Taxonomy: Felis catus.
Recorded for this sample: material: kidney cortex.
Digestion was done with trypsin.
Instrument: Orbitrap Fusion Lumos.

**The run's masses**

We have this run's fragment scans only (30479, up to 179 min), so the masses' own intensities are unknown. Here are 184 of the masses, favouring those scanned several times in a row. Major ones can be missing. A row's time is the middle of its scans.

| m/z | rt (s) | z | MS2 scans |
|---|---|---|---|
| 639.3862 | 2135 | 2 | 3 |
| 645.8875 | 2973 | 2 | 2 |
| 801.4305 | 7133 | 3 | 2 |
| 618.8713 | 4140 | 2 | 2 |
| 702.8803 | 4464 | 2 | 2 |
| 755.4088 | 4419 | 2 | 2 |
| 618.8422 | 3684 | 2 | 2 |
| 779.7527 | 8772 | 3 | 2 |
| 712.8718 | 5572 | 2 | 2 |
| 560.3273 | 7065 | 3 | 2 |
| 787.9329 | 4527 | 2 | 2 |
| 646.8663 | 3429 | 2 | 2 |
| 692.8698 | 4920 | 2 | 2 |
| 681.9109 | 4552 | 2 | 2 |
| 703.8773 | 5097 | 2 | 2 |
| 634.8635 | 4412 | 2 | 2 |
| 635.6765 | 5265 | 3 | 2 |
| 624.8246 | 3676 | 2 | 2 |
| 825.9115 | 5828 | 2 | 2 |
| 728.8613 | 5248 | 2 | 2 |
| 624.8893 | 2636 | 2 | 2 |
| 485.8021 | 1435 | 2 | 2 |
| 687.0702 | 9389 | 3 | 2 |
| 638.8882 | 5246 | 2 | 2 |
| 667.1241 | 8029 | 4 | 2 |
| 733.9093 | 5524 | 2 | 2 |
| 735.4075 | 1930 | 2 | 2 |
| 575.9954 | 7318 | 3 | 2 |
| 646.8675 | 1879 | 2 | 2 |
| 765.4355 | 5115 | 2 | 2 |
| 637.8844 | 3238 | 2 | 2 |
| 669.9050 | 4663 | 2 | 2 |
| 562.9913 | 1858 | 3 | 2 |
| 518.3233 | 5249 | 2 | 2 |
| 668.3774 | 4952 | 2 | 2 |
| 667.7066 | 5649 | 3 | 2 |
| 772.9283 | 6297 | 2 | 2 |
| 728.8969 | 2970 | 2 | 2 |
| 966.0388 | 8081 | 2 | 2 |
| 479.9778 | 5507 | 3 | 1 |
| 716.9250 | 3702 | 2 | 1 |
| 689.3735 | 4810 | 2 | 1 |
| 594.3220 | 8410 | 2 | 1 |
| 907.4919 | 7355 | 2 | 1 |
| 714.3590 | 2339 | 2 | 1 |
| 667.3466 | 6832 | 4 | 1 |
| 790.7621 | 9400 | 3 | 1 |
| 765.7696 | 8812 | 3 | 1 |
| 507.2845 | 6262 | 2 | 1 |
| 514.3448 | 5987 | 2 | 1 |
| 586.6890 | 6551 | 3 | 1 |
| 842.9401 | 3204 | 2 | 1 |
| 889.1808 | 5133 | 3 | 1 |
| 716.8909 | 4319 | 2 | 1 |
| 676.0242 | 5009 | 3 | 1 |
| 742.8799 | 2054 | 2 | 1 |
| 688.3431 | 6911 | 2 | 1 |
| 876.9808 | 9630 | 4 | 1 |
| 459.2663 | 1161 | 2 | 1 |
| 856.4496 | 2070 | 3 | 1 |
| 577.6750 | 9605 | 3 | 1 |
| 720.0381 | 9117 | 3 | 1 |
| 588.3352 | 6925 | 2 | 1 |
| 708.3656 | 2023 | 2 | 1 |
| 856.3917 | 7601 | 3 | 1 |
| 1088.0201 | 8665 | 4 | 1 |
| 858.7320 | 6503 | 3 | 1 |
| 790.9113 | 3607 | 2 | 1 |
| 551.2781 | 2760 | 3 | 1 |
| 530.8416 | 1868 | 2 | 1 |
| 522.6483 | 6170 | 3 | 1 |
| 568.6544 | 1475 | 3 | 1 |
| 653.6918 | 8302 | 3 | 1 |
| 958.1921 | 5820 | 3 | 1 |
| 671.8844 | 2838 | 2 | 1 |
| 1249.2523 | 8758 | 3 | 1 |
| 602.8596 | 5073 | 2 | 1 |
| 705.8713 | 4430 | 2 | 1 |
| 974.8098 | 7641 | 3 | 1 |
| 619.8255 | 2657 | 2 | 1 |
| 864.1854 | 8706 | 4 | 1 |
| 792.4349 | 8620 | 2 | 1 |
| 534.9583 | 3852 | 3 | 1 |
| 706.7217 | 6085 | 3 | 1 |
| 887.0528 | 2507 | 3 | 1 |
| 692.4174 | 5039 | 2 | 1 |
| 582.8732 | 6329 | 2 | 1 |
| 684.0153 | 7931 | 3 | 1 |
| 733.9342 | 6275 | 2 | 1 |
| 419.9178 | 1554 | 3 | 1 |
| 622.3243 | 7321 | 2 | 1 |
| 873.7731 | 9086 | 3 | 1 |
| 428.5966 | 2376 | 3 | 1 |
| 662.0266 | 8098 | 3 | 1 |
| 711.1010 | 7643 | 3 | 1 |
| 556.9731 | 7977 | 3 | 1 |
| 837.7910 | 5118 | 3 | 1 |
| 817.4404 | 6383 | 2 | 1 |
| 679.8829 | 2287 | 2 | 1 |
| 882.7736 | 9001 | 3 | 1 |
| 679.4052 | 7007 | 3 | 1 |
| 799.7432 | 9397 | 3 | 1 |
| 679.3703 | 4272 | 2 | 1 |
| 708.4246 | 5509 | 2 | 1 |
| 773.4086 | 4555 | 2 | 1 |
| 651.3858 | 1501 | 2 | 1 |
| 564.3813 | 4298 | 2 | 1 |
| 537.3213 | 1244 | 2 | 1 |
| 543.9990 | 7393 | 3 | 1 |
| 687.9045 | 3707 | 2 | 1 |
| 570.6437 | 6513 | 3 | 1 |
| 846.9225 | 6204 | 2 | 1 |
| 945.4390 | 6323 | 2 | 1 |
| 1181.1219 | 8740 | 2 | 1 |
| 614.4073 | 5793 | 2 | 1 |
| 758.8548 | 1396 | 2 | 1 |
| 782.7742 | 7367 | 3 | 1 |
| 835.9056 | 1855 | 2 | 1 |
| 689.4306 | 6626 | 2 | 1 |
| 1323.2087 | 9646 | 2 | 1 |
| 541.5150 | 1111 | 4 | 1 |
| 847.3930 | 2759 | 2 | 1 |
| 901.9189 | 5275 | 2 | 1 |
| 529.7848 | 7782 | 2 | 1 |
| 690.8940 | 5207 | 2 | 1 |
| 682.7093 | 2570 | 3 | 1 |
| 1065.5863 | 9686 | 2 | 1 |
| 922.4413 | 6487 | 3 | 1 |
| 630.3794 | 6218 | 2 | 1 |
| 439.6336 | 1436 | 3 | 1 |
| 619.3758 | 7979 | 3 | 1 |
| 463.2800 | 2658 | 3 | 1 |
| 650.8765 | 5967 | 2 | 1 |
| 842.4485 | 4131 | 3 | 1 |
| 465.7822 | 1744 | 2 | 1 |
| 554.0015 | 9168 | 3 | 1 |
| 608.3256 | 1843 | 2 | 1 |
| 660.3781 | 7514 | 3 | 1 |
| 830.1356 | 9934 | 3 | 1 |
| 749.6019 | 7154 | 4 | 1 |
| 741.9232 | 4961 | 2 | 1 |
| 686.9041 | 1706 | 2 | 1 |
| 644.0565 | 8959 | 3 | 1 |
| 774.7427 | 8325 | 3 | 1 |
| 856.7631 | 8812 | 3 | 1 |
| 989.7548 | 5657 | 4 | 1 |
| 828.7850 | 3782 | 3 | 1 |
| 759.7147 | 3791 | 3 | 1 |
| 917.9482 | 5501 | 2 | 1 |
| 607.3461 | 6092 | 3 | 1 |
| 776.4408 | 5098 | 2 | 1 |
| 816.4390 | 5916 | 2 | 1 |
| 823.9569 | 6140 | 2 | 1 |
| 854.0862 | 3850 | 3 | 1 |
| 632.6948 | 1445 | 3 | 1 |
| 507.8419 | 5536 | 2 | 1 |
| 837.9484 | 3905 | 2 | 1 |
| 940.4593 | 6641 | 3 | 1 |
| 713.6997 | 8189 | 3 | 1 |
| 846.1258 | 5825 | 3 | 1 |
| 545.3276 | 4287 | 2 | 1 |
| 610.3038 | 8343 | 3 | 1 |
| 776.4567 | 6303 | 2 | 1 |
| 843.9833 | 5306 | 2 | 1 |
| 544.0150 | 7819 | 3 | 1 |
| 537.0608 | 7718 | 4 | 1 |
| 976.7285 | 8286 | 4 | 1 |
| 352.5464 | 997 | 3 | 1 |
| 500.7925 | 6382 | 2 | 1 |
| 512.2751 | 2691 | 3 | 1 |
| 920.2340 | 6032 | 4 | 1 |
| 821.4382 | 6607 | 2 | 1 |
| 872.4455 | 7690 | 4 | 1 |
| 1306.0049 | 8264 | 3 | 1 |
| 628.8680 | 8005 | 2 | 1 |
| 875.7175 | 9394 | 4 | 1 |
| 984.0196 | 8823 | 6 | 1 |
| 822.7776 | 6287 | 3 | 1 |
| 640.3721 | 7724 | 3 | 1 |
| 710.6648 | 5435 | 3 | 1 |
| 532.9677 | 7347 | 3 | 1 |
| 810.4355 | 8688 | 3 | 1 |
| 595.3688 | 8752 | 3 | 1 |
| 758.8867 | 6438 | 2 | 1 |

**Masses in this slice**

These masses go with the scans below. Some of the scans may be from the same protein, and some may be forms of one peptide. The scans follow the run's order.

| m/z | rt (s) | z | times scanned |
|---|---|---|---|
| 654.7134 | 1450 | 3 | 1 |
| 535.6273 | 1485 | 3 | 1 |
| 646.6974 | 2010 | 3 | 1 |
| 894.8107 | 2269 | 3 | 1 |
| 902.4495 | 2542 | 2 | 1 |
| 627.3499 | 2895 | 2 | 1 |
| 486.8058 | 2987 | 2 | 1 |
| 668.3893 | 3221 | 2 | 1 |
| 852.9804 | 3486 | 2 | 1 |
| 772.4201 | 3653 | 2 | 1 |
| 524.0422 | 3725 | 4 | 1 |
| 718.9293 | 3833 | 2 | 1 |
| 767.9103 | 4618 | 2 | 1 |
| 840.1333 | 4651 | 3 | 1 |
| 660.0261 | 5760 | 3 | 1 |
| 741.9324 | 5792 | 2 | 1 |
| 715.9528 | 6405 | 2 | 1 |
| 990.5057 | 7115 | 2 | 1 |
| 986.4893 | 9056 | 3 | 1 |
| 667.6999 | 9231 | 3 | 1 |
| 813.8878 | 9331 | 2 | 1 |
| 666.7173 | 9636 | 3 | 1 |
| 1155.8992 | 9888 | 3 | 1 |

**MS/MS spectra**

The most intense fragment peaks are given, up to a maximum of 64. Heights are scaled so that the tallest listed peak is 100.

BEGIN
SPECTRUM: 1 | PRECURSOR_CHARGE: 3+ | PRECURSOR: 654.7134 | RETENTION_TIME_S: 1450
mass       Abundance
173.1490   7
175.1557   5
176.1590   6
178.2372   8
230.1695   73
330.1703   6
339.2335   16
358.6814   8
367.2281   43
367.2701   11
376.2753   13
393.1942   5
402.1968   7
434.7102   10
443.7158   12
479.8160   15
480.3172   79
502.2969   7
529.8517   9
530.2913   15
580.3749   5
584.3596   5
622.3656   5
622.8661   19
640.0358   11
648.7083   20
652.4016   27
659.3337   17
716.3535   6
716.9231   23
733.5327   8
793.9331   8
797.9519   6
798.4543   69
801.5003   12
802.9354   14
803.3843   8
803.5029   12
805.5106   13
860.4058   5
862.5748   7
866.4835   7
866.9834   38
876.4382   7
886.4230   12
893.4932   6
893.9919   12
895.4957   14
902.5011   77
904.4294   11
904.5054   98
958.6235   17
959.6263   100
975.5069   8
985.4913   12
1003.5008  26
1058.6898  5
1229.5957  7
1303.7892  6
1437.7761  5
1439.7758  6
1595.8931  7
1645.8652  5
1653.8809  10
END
Putative IDs:
* (+229.16)-HYEGSTVPEK(+229.16)K(+229.16)	99%
Peak annotations: 959.6263 y_4, 480.3172 y_4 2+, 230.1695 intact tag, 798.4543 y_10 2+, 367.2281 b_1, 652.4016 y_8 2+, 1003.5008 b_7, 716.9231 y_9 2+, 648.7083 parent-H2O 3+, 659.3337 b_3, 339.2335 a_1, 530.2913 b_2, 376.2753 y_1, 443.7158 b_6-H2O 2+, 985.4913 b_7-H2O, 886.4230 b_6-H2O, 904.4294 b_6, 367.2701 y_2 2+, 529.8517 y_5 2+, 358.6814 b_4 2+, 733.5327 y_2, 803.3843 b_5, 975.5069 a_7, 793.9331 b_10 2+, 502.2969 a_2, 1229.5957 b_9, 402.1968 b_5 2+, 1595.8931 y_10, 876.4382 a_6, 862.5748 y_3, 1303.7892 y_8, 716.3535 b_4, 330.1703 b_3 2+, 584.3596 int(PEK(+229.16)), 1058.6898 y_5, 580.3749 y_6 2+, 393.1942 b_5-H2O 2+

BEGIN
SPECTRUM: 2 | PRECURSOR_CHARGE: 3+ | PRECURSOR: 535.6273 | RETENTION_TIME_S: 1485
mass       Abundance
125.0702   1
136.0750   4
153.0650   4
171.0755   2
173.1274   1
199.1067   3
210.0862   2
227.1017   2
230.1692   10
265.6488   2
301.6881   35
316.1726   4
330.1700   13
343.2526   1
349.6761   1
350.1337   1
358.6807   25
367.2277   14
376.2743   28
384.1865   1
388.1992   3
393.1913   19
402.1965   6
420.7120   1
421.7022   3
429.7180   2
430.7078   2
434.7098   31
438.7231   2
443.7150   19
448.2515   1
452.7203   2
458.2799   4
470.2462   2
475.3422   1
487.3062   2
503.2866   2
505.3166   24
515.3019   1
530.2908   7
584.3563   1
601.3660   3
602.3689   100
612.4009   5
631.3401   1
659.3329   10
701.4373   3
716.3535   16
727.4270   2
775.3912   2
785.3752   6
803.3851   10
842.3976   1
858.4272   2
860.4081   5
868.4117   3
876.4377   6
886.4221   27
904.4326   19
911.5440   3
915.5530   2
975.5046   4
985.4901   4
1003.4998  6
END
Relative to scan 1, the neutral mass is about 357.26 Da lighter. The peaks in common include scan 1's b_3 2+, b_4, b_4 2+, b_5, b_5 2+, b_6, b_7 and y_1. Shifted by that mass, divided by the ion's charge: scan 1's y_3 to 505.3166 (y_2 here), y_4 to 602.3689 (y_3 here), y_4 2+ to 301.6881 (y_3 2+ here), y_5 to 701.4373 (y_4 here).
Putative IDs:
* (+229.16)-HYEGSTVPEK(+229.16)	99%
Peak annotations: 602.3689 y_3, 301.6881 y_3 2+, 376.2743 y_1, 886.4221 b_6-H2O, 358.6807 b_4 2+, 505.3166 y_2, 393.1913 b_5-H2O 2+, 443.7150 b_6-H2O 2+, 904.4326 b_6, 716.3535 b_4, 367.2277 b_1, 330.1700 b_3 2+, 659.3329 b_3, 230.1692 intact tag, 803.3851 b_5, 530.2908 b_2, 402.1965 b_5 2+, 785.3752 b_5-H2O, 1003.4998 b_7, 876.4377 a_6, 975.5046 a_7, 136.0750 Imm-Y, 985.4901 b_7-H2O, 199.1067 int(PE-CO), 701.4373 y_4, 265.6488 b_2 2+, 775.3912 a_5, 452.7203 b_6 2+, 227.1017 int(PE), 487.3062 y_2-H2O, 584.3563 y_3-H2O, 349.6761 b_4-H2O 2+, 350.1337 int(YEG), 631.3401 a_3

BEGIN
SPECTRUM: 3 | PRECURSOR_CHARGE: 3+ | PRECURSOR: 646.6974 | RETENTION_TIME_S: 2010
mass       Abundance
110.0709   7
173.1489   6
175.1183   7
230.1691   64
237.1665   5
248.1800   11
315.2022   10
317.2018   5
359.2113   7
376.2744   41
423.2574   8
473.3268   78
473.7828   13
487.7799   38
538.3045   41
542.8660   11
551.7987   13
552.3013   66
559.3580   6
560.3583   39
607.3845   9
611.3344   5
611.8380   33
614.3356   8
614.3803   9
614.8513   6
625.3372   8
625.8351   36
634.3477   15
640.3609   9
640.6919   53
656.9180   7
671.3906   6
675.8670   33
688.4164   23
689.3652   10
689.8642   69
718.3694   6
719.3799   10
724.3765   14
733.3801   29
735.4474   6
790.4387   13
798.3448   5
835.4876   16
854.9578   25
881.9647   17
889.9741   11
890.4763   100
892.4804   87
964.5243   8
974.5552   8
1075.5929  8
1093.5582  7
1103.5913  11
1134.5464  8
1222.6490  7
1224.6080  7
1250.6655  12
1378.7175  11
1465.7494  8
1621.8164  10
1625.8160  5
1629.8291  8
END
Putative IDs:
* (+229.16)-FRLDRGDTTSSPK(+229.16)	90%
Peak annotations: 473.3268 y_2, 689.8642 b_10 2+, 230.1691 intact tag, 640.6919 parent-H2O 3+, 376.2744 y_1, 560.3583 y_3, 733.3801 b_11 2+, 724.3765 b_11-H2O 2+, 1378.7175 b_10, 315.2022 b_3-NH3 2+, 1465.7494 b_11, 237.1665 y_2 2+

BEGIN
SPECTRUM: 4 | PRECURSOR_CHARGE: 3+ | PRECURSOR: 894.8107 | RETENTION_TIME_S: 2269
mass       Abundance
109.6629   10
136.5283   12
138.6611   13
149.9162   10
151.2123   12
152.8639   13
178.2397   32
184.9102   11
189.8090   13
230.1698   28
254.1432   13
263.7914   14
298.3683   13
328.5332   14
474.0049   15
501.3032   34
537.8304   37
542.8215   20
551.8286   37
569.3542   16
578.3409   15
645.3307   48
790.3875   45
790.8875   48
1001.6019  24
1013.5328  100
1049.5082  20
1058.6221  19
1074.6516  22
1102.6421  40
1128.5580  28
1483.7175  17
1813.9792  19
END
Putative IDs:
* (+229.16)-SK(+229.16)PTETPPEQN(+0.98)GPLTPQASSR via the M+1 peak	75%
Peak annotations: 1013.5328 y_10, 645.3307 y_6, 790.8875 y_15 2+ iso1, 790.3875 y_15 2+, 1102.6421 b_6, 551.8286 b_6 2+, 501.3032 b_5 2+, 230.1698 intact tag, 1128.5580 y_11, 1001.6019 b_5, 1074.6516 a_6, 542.8215 b_6-H2O 2+

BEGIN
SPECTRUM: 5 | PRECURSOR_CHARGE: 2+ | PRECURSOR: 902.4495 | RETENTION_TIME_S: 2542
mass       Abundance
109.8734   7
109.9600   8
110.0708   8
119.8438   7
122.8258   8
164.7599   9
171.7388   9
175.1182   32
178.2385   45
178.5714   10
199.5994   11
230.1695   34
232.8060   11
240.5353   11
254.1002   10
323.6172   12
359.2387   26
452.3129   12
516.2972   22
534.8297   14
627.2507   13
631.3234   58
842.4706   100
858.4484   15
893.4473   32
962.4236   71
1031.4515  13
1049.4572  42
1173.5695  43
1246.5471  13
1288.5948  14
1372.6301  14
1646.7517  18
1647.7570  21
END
Putative IDs:
* (+229.16)-GSAADSEDSPAVEAIR	90%
Peak annotations: 842.4706 y_8, 962.4236 b_8, 631.3234 b_5, 1173.5695 y_11, 1049.4572 b_9, 230.1695 intact tag, 893.4473 parent-H2O 2+, 175.1182 y_1, 359.2387 y_3, 516.2972 b_4, 1288.5948 y_12, 1031.4515 b_9-H2O

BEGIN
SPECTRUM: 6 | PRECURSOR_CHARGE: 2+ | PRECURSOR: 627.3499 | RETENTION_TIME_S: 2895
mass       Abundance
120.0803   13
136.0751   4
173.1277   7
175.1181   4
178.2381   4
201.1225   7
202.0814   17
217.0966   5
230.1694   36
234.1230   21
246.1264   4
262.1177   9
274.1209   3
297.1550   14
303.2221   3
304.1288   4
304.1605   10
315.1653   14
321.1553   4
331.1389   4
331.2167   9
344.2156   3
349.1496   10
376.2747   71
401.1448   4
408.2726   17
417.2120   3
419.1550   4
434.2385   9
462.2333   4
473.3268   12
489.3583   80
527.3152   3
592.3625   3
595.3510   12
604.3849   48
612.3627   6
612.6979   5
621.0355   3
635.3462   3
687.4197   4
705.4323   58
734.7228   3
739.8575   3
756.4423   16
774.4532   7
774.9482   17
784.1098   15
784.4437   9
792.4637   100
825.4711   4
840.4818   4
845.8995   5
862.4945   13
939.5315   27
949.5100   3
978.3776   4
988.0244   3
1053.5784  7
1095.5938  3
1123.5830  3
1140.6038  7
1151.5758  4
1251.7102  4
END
Putative IDs:
* ISNFSTDIK(+229.16)	99%
Peak annotations: 792.4637 y_5, 489.3583 y_2, 376.2747 y_1, 705.4323 y_4, 604.3849 y_3, 230.1694 intact tag, 939.5315 y_6, 234.1230 int(NF-CO), 202.0814 int(SN), 315.1653 b_3, 297.1550 b_3-H2O, 120.0803 Imm-F, 349.1496 int(SNF), 434.2385 a_4, 262.1177 int(NF), 1053.5784 y_7, 774.4532 y_5-H2O, 173.1277 a_2, 1140.6038 y_8, 201.1225 b_2, 331.1389 int(SNF-H2O), 462.2333 b_4, 687.4197 y_4-H2O, 344.2156 y_4-H2O 2+, 1123.5830 y_8-NH3

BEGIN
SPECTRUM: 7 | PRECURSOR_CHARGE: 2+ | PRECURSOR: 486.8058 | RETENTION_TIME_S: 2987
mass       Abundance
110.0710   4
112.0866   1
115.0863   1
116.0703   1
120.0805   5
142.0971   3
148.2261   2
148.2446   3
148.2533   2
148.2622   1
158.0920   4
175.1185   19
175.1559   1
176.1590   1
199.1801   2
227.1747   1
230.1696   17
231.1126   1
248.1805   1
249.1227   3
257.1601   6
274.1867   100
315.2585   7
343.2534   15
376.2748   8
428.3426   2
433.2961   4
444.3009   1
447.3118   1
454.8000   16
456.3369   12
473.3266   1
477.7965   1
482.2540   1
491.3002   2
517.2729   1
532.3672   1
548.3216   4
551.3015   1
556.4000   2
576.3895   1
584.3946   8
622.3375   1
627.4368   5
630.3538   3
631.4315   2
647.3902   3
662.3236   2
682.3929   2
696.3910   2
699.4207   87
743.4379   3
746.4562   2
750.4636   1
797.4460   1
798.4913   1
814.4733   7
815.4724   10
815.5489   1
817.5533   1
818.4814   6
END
Putative IDs: unidentified

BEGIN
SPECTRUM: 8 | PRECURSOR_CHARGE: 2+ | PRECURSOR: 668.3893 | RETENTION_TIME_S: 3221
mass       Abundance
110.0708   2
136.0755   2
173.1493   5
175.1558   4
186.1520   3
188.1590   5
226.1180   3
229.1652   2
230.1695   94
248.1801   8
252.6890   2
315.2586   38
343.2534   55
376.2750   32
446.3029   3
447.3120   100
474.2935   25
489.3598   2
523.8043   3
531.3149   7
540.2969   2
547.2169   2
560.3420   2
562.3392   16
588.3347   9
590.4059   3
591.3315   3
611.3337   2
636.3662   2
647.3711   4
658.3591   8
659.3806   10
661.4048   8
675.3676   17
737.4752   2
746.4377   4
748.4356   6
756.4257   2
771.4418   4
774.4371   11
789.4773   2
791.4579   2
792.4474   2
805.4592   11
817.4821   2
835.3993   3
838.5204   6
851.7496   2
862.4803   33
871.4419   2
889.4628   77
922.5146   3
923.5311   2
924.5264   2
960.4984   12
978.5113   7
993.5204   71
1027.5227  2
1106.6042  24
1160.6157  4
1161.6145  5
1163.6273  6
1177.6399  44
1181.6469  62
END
Putative IDs:
* (+229.16)-IMGGSVDAK(+229.16)	99%
Peak annotations: 447.3120 y_2, 230.1695 intact tag, 889.4628 b_7, 993.5204 y_8, 343.2534 b_1, 315.2586 a_1, 862.4803 y_7, 376.2750 y_1, 474.2935 b_2, 675.3676 b_5, 562.3392 y_3, 960.4984 b_8, 805.4592 y_6, 774.4371 b_6, 659.3806 parent-H2O 2+, 588.3347 b_4, 661.4048 y_4, 531.3149 b_3, 748.4356 y_5, 746.4377 a_6, 647.3711 a_5, 446.3029 a_2, 756.4257 b_6-H2O, 560.3420 a_4

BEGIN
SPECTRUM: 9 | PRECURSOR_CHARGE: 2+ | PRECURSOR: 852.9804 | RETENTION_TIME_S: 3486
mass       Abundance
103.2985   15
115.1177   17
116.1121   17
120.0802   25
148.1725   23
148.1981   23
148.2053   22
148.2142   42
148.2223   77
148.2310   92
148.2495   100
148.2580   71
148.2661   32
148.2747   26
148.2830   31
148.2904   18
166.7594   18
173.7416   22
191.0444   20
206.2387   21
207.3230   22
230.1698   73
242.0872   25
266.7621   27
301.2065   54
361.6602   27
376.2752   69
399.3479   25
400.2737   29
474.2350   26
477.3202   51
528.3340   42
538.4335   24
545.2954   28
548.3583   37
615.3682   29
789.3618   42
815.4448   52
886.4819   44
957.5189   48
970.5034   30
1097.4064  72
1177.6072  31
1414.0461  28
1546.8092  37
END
Putative IDs:
* (+229.16)-AVQSAEAAAEATK(+229.16)	99%
Peak annotations: 230.1698 intact tag, 376.2752 y_1, 301.2065 b_1, 815.4448 b_6, 477.3202 y_2, 957.5189 b_8, 886.4819 b_7, 528.3340 b_3, 548.3583 y_3, 615.3682 b_4, 400.2737 b_2

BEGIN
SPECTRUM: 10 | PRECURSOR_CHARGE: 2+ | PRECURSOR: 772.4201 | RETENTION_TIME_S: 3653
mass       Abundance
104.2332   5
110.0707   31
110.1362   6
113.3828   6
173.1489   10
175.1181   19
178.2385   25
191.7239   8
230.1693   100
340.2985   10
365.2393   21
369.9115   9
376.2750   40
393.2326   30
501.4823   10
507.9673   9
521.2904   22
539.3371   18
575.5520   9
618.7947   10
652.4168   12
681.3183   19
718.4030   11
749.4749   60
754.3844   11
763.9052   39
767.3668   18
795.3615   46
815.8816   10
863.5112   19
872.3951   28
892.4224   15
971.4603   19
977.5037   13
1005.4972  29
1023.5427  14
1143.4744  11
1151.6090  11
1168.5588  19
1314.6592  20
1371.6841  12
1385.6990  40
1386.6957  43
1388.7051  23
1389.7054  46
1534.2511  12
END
Putative IDs:
* (+229.16)-YQC(+57.02)NPLYK(+229.16)	99%
Peak annotations: 230.1693 intact tag, 749.4749 y_4, 795.3615 b_4, 376.2750 y_1, 763.9052 parent-NH3 2+, 393.2326 b_1, 1005.4972 b_6, 521.2904 b_2, 365.2393 a_1, 1168.5588 b_7, 863.5112 y_5, 681.3183 b_3, 767.3668 a_4, 539.3371 y_2, 892.4224 b_5, 1023.5427 y_6, 977.5037 a_6, 652.4168 y_3, 1151.6090 y_7

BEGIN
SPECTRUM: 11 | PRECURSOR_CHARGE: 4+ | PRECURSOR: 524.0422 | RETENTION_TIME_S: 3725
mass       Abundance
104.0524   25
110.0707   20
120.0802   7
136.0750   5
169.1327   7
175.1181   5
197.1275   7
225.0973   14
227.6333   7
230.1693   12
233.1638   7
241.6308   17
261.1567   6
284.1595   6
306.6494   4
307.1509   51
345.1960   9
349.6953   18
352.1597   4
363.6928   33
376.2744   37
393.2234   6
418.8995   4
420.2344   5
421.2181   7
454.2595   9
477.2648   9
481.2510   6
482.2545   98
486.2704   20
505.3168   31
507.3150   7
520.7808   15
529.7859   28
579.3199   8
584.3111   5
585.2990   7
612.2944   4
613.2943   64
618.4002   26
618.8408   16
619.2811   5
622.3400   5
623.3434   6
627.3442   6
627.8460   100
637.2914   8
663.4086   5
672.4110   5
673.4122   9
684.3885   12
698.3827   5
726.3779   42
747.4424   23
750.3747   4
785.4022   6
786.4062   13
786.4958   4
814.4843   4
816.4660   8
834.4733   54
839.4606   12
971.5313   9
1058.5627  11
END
Putative IDs:
* (+229.16)-DHMLIPVSHSELEK(+229.16)	99%
Peak annotations: 627.8460 y_9 2+, 482.2545 b_2, 613.2943 b_3, 834.4733 y_5, 307.1509 b_3 2+, 726.3779 b_4, 376.2744 y_1, 363.6928 b_4 2+, 505.3168 y_2, 529.7859 y_7 2+, 618.4002 y_3, 104.0524 Imm-M, 747.4424 y_4, 110.0707 Imm-H, 486.2704 y_6 2+, 241.6308 b_2 2+, 618.8408 y_9-H2O 2+, 520.7808 y_7-H2O 2+, 225.0973 int(SH), 684.3885 y_10 2+, 839.4606 b_5, 230.1693 intact tag, 1058.5627 y_7, 345.1960 b_1, 454.2595 a_2, 477.2648 y_6-H2O 2+, 971.5313 y_6, 579.3199 y_8 2+, 816.4660 y_5-H2O, 637.2914 int(PVSHSE), 585.2990 a_3, 169.1327 int(PV-CO), 197.1275 int(PV), 421.2181 int(PVSH), 284.1595 int(PVS), 698.3827 parent 3+, 420.2344 b_5 2+, 418.8995 y_9 3+

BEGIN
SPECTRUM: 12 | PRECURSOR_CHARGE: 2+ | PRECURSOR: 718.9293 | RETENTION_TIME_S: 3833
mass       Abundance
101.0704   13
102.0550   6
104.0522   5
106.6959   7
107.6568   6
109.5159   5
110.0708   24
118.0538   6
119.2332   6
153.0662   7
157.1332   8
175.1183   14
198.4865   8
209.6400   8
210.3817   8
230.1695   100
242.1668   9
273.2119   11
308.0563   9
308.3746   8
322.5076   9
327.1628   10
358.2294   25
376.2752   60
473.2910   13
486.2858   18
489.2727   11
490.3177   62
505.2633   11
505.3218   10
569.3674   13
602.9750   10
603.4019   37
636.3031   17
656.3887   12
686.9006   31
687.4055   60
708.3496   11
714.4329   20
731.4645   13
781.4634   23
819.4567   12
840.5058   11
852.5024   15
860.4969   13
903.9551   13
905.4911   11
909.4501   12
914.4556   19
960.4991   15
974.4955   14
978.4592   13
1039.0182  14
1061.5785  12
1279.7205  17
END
Putative IDs:
* (+229.16)-AGQVAYLEK(+229.16)	99%
Peak annotations: 230.1695 intact tag, 376.2752 y_1, 358.2294 b_2, 781.4634 y_4, 486.2858 b_3, 852.5024 y_5, 101.0704 Imm-Q, 1061.5785 b_8, 819.4567 b_6, 656.3887 b_5, 273.2119 a_1, 505.3218 y_2, 102.0550 Imm-E

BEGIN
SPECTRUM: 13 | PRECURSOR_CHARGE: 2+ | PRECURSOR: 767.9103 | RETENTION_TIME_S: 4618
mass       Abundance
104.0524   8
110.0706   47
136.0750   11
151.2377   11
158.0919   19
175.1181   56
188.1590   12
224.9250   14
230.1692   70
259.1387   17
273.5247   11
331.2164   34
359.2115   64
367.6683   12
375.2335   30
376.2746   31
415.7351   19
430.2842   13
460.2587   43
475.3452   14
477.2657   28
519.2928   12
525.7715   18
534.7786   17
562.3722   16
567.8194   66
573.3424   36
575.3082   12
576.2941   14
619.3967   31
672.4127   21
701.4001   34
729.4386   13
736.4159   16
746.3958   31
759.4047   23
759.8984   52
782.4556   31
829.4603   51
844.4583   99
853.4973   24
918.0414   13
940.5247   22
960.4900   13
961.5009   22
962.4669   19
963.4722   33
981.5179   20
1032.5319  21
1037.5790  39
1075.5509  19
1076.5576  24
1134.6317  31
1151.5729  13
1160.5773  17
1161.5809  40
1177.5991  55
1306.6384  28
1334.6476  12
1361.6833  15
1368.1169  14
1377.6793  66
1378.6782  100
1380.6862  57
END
Putative IDs:
* (+229.16)-ETLQQMAEVTR	99%
Peak annotations: 230.1692 intact tag, 359.2115 b_1, 175.1181 y_1, 829.4603 b_5, 460.2587 b_2, 573.3424 b_3, 331.2164 a_1, 701.4001 b_4, 375.2335 y_3, 1076.5576 y_9 iso1, 962.4669 y_8, 1075.5509 y_9, 158.0919 y_1-NH3, 1160.5773 b_8, 259.1387 y_2-NH3, 960.4900 b_6, 575.3082 y_5, 104.0524 Imm-M

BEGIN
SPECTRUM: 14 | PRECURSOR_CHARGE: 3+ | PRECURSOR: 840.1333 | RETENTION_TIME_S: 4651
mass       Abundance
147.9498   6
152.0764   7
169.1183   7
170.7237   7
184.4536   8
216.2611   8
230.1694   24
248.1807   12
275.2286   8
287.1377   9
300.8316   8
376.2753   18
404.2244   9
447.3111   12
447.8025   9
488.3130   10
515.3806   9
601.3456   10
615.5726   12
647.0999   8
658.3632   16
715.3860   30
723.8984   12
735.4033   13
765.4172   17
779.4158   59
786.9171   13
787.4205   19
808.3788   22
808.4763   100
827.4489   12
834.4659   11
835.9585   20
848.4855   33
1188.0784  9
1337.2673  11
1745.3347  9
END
Putative IDs:
* (+229.16)-DEK(+229.16)EQLNNQILC(+57.02)QAK(+229.16)	99%
Peak annotations: 779.4158 b_9 2+, 848.4855 y_5, 715.3860 b_8 2+, 230.1694 intact tag, 835.9585 b_10 2+, 376.2753 y_1, 658.3632 b_7 2+, 735.4033 y_4, 447.3111 y_2, 827.4489 b_10-NH3 2+, 834.4659 parent-NH3 3+, 601.3456 b_6 2+

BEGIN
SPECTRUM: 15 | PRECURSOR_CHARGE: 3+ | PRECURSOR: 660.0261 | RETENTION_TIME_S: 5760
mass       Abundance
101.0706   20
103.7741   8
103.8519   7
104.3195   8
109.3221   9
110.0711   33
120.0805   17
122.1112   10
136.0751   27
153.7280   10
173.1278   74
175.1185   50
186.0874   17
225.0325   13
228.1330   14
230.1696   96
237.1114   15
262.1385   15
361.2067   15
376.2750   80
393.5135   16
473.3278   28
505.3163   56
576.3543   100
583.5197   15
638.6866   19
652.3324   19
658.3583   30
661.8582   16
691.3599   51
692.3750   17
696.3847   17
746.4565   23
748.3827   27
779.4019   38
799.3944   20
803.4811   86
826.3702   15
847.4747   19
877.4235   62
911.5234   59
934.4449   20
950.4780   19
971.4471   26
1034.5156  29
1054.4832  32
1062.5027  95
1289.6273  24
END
Putative IDs:
* (+229.16)-FQGEGEGQIGGLAEK(+229.16)	99%
Peak annotations: 576.3543 y_3, 230.1696 intact tag, 1062.5027 b_8, 803.4811 y_6, 376.2750 y_1, 877.4235 b_6, 505.3163 y_2, 691.3599 b_4, 748.3827 b_5, 1289.6273 b_11, 746.4565 y_5, 934.4449 b_7, 101.0706 Imm-Q, 120.0805 Imm-F, 186.0874 int(QG), 228.1330 int(IGG)

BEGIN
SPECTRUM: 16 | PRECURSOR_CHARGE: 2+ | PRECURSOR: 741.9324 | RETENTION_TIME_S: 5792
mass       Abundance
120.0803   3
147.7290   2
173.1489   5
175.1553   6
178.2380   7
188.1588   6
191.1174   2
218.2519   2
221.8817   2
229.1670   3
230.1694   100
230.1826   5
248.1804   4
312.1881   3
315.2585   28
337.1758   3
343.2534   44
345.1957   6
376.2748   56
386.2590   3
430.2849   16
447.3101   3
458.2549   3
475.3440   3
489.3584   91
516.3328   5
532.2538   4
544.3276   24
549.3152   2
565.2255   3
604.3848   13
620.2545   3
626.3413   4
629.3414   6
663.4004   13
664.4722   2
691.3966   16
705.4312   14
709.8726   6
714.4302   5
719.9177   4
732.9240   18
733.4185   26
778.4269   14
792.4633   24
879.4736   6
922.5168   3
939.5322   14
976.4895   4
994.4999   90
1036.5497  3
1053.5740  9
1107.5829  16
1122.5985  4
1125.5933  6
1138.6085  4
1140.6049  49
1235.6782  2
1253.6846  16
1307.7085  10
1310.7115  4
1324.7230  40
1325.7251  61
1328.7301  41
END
Against scan 6, the neutral mass is about 229.16 Da heavier. The peaks in common include that scan's y_1, y_2, y_3, y_4, y_5, y_6, y_7 and y_8. Shifted by that mass: scan 6's b_2 to 430.2849, b_3 to 544.3276, b_4 to 691.3966.
Putative IDs:
* (+229.16)-ISNFSTDIK(+229.16)	99%
Peak annotations: 230.1694 intact tag, 489.3584 y_2, 994.4999 b_7, 376.2748 y_1, 1140.6049 y_8, 343.2534 b_1, 315.2585 a_1, 733.4185 parent-NH3 2+, 792.4633 y_5, 544.3276 b_3, 732.9240 parent-H2O 2+, 1107.5829 b_8, 430.2849 b_2, 691.3966 b_4, 939.5322 y_6, 778.4269 b_5, 705.4312 y_4, 663.4004 a_4, 604.3848 y_3, 1053.5740 y_7, 879.4736 b_6, 516.3328 a_3, 976.4895 b_7-H2O, 1122.5985 y_8-H2O, 1036.5497 y_7-NH3, 120.0803 Imm-F

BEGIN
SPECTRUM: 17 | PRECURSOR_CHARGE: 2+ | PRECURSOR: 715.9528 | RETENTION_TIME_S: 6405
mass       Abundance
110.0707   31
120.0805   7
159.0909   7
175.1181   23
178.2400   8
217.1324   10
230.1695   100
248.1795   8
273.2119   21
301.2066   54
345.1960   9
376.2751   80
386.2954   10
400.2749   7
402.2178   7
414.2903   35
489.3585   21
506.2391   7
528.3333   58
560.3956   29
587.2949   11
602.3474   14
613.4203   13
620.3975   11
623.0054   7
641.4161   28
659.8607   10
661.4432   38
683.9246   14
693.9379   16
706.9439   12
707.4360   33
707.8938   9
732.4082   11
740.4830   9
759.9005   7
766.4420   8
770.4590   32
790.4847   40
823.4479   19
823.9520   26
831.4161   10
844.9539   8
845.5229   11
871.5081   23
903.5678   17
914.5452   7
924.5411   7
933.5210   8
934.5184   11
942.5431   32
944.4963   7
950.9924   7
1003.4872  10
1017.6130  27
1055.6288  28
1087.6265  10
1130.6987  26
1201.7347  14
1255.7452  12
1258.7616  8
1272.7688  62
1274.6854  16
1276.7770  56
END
Putative IDs:
* (+229.16)-ALNIETAIK(+229.16)	99%
Peak annotations: 230.1695 intact tag, 376.2751 y_1, 528.3333 b_3, 301.2066 b_1, 790.4847 y_5, 661.4432 y_4, 414.2903 b_2, 707.4360 parent-NH3 2+, 770.4590 b_5, 942.5431 b_7, 560.3956 y_3, 1055.6288 b_8, 641.4161 b_4, 1017.6130 y_7, 1130.6987 y_8, 871.5081 b_6, 273.2119 a_1, 489.3585 y_2, 903.5678 y_6, 613.4203 a_4, 706.9439 parent-H2O 2+, 386.2954 a_2, 924.5411 b_7-H2O, 914.5452 a_7

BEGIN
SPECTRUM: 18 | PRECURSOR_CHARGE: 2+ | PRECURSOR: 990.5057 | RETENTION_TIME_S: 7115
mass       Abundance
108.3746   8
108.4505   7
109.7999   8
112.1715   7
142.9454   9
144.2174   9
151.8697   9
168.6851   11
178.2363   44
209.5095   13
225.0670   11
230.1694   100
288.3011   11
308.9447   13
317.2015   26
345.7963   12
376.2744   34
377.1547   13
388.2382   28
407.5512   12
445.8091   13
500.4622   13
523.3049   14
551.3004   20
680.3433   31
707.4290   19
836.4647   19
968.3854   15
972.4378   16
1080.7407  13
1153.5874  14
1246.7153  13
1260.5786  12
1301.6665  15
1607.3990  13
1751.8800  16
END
Putative IDs:
* (+229.16)-SAYEFSETESMLK(+229.16)	99%
Peak annotations: 230.1694 intact tag, 376.2744 y_1, 680.3433 b_4, 388.2382 b_2, 317.2015 b_1, 551.3004 b_3, 836.4647 y_5, 707.4290 y_4, 1153.5874 y_8, 523.3049 a_3

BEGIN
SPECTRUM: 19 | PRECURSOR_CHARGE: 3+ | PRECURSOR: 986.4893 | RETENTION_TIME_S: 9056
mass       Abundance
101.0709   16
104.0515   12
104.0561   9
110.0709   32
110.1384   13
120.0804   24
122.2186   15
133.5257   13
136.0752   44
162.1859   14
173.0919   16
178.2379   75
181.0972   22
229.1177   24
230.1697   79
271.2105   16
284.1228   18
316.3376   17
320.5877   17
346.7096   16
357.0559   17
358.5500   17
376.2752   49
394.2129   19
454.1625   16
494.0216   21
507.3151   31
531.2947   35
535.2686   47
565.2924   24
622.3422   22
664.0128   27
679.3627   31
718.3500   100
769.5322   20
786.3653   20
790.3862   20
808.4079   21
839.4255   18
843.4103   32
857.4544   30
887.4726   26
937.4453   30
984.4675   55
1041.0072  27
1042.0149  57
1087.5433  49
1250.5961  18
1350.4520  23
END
Putative IDs:
* (+229.16)-SVDPTQTEYQGMIEIVEEGDMK(+229.16)	99%
Peak annotations: 230.1697 intact tag, 376.2752 y_1, 1087.5433 b_8, 136.0752 Imm-Y, 531.2947 b_3, 679.3627 y_4, 507.3151 y_2, 857.4544 b_6, 937.4453 y_6, 622.3422 y_3, 808.4079 y_5, 1250.5961 b_9, 101.0709 Imm-Q, 104.0515 Imm-M

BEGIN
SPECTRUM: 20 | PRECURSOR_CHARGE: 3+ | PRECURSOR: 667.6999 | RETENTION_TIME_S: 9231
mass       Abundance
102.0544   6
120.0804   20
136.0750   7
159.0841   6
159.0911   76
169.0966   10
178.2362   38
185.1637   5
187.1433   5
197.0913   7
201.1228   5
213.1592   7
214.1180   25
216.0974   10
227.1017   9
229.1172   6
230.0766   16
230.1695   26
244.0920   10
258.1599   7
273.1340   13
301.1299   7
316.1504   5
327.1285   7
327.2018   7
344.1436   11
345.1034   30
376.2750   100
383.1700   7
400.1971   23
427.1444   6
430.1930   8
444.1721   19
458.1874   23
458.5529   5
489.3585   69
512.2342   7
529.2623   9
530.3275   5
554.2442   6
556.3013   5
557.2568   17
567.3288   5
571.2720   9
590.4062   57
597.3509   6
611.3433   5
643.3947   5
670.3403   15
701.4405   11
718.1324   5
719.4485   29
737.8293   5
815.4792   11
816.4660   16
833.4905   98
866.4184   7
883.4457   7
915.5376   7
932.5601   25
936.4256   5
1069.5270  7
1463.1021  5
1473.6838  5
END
Putative IDs:
* VNDDIIVNWVNETLK(+229.16)	99%
Peak annotations: 376.2750 y_1, 833.4905 y_5, 159.0911 Imm-W, 489.3585 y_2, 590.4062 y_3, 345.1034 int(NDD), 719.4485 y_4, 230.1695 intact tag, 214.1180 b_2, 932.5601 y_6, 458.1874 int(NDDI), 400.1971 int(VNW), 444.1721 b_4, 557.2568 b_5, 230.0766 int(ND), 816.4660 y_5-NH3, 670.3403 b_6, 273.1340 int(NW-CO), 815.4792 y_5-H2O, 701.4405 y_4-H2O, 344.1436 int(DDI), 216.0974 int(NE-CO), 244.0920 int(NE), 529.2623 a_5, 213.1592 int(IV), 197.0913 b_2-NH3, 866.4184 b_8-NH3, 1069.5270 b_9, 301.1299 int(NW), 915.5376 y_6-NH3, 883.4457 b_8, 327.2018 int(IVN), 427.1444 b_4-NH3, 102.0544 Imm-E, 229.1172 int(DI), 185.1637 int(IV-CO), 201.1228 int(DI-CO)

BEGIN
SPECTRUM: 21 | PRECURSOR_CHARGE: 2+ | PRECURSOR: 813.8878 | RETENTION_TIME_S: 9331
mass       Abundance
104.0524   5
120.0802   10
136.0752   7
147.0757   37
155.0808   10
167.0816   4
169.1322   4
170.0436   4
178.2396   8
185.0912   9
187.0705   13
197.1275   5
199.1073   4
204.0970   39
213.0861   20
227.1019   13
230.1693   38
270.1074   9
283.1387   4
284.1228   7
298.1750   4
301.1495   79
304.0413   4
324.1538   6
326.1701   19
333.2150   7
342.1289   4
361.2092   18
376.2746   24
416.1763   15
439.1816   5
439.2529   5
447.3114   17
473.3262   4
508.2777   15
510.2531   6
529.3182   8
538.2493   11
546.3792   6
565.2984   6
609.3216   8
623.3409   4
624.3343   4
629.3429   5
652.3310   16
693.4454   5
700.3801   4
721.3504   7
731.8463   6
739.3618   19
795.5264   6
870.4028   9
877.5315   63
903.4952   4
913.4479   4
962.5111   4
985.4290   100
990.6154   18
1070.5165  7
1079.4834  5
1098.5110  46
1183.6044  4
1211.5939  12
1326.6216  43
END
Putative IDs:
* (+229.16)-MFGSSMDLIDPGQ	99%
Peak annotations: 985.4290 b_7, 301.1495 y_3, 1098.5110 b_8, 1326.6216 b_10, 204.0970 y_2, 230.1693 intact tag, 147.0757 y_1, 213.0861 int(DP), 739.3618 b_5, 326.1701 int(IDP), 361.2092 b_1, 652.3310 b_4, 508.2777 b_2, 416.1763 y_4, 187.0705 y_2-NH3, 1211.5939 b_9, 155.0808 int(PG), 120.0802 Imm-F, 185.0912 int(DP-CO), 270.1074 int(DPG), 870.4028 b_6, 721.3504 b_5-H2O, 284.1228 y_3-NH3, 333.2150 a_1, 1070.5165 a_8, 565.2984 b_3, 439.2529 int(LIDP), 104.0524 Imm-M, 283.1387 y_3-H2O, 1183.6044 a_9, 624.3343 y_6-H2O

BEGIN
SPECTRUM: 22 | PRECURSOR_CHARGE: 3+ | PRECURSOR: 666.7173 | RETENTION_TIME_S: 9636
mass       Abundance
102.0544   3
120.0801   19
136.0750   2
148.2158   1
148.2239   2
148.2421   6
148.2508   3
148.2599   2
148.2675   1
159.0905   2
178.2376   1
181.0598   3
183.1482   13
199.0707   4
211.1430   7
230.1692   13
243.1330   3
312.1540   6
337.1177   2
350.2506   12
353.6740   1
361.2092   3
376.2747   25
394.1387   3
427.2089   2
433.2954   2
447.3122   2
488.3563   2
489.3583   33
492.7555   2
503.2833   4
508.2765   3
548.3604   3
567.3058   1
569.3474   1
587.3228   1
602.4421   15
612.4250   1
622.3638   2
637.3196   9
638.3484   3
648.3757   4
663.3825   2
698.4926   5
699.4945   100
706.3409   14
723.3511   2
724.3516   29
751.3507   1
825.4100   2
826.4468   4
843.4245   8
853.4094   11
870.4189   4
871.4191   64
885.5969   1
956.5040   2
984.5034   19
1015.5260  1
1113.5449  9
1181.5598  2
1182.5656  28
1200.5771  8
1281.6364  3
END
Putative IDs:
* (+229.16)-MFESFIESVPLLK(+229.16)	99%
Peak annotations: 699.4945 y_4, 871.4191 b_5, 489.3583 y_2, 724.3516 b_4, 1182.5656 b_8-H2O, 376.2747 y_1, 120.0801 Imm-F, 984.5034 b_6, 602.4421 y_3, 706.3409 b_4-H2O, 230.1692 intact tag, 183.1482 int(PL-CO), 350.2506 y_4 2+, 853.4094 b_5-H2O, 1113.5449 b_7, 637.3196 b_3, 843.4245 a_5, 1200.5771 b_8, 211.1430 int(PL), 243.1330 int(IE), 508.2765 b_2, 102.0544 Imm-E, 1281.6364 b_9-H2O, 361.2092 b_1, 956.5040 a_6, 885.5969 y_6

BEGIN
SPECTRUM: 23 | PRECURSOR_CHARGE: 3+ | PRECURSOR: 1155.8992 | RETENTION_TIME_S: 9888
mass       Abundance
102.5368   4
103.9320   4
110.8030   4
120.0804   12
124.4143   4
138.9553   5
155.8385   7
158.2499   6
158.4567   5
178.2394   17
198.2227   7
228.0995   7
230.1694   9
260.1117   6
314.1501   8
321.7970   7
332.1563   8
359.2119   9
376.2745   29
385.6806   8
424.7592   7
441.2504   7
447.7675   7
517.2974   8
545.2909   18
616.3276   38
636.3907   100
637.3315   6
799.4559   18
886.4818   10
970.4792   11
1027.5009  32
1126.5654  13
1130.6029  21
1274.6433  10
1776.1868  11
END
Putative IDs:
* (+229.16)-EWAPGAEGVFLTGDFNDWNPFSYPYK(+229.16)	90%
Peak annotations: 636.3907 y_3, 616.3276 b_3, 1027.5009 b_8, 376.2745 y_1, 1130.6029 y_7, 799.4559 y_4, 545.2909 b_2, 1126.5654 b_9, 120.0804 Imm-F, 970.4792 b_7, 886.4818 y_5, 230.1694 intact tag, 359.2119 b_1, 517.2974 a_2

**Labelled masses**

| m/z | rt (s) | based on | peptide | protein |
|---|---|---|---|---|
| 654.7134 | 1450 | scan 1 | (+229.16)-HYEGSTVPEK(+229.16)K(+229.16) | Haptoglobin (E3UTY9) |
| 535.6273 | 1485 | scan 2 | (+229.16)-HYEGSTVPEK(+229.16) | Haptoglobin (E3UTY9) |
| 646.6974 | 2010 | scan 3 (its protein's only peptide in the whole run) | (+229.16)-FRLDRGDTTSSPK(+229.16) | SYNM (rests on one peptide) |
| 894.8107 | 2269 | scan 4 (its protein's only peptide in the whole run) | (+229.16)-SK(+229.16)PTETPPEQN(+0.98)GPLTPQASSR via the M+1 peak (uncertain) | SNAP29, if the peptide is right (rests on one peptide) |
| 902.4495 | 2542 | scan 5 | (+229.16)-GSAADSEDSPAVEAIR | ALAD |
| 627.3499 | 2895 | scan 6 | ISNFSTDIK(+229.16) | LCP1 |
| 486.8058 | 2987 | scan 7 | unlabelled | - |
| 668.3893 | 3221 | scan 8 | (+229.16)-IMGGSVDAK(+229.16) | Haptoglobin (E3UTY9) |
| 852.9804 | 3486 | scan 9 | (+229.16)-AVQSAEAAAEATK(+229.16) | TKFC |
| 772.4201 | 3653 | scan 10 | (+229.16)-YQC(+57.02)NPLYK(+229.16) | Haptoglobin (E3UTY9) |
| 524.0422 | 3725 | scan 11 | (+229.16)-DHMLIPVSHSELEK(+229.16) | DDAH1 |
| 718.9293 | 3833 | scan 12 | (+229.16)-AGQVAYLEK(+229.16) | Myosin VB (A0ABI7YAT4) |
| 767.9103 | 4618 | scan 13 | (+229.16)-ETLQQMAEVTR | PRKCSH |
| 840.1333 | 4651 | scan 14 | (+229.16)-DEK(+229.16)EQLNNQILC(+57.02)QAK(+229.16) | Myosin VB (A0ABI7YAT4) |
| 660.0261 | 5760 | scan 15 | (+229.16)-FQGEGEGQIGGLAEK(+229.16) | NES |
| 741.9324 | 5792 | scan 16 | (+229.16)-ISNFSTDIK(+229.16) | LCP1 |
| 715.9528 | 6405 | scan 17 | (+229.16)-ALNIETAIK(+229.16) | ANXA2 |
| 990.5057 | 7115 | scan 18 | (+229.16)-SAYEFSETESMLK(+229.16) | LTA4H |
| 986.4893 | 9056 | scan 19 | (+229.16)-SVDPTQTEYQGMIEIVEEGDMK(+229.16) | CSDE1 |
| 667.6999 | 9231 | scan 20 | VNDDIIVNWVNETLK(+229.16) | LCP1 |
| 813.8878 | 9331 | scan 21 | (+229.16)-MFGSSMDLIDPGQ | PRKAR2A |
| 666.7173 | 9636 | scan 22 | (+229.16)-MFESFIESVPLLK(+229.16) | PRKAR2A |
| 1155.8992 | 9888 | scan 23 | (+229.16)-EWAPGAEGVFLTGDFNDWNPFSYPYK(+229.16) | GBE1 |

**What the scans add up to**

- Scans 1, 2, 8 and 10: 4 peptides of Haptoglobin (E3UTY9). These scans cover residues 50-57, 103-111 and 253-263 of its 347 residues.
- Scans 6, 16 and 20: 2 peptides of Lymphocyte cytosolic protein 1 (LCP1, A0ABI7ZKA3). These scans cover residues 410-418 and 640-654 of its 751 residues.
- Scans 12 and 14: 2 peptides of Myosin VB (A0ABI7YAT4). These scans cover residues 751-759 and 1030-1044 of its 1849 residues.
- Scans 21 and 22: 2 peptides of cAMP-dependent protein kinase type II-alpha regulatory subunit (PRKAR2A, A0ABI8AAM4). These scans cover residues 248-260 and 389-401 of its 401 residues.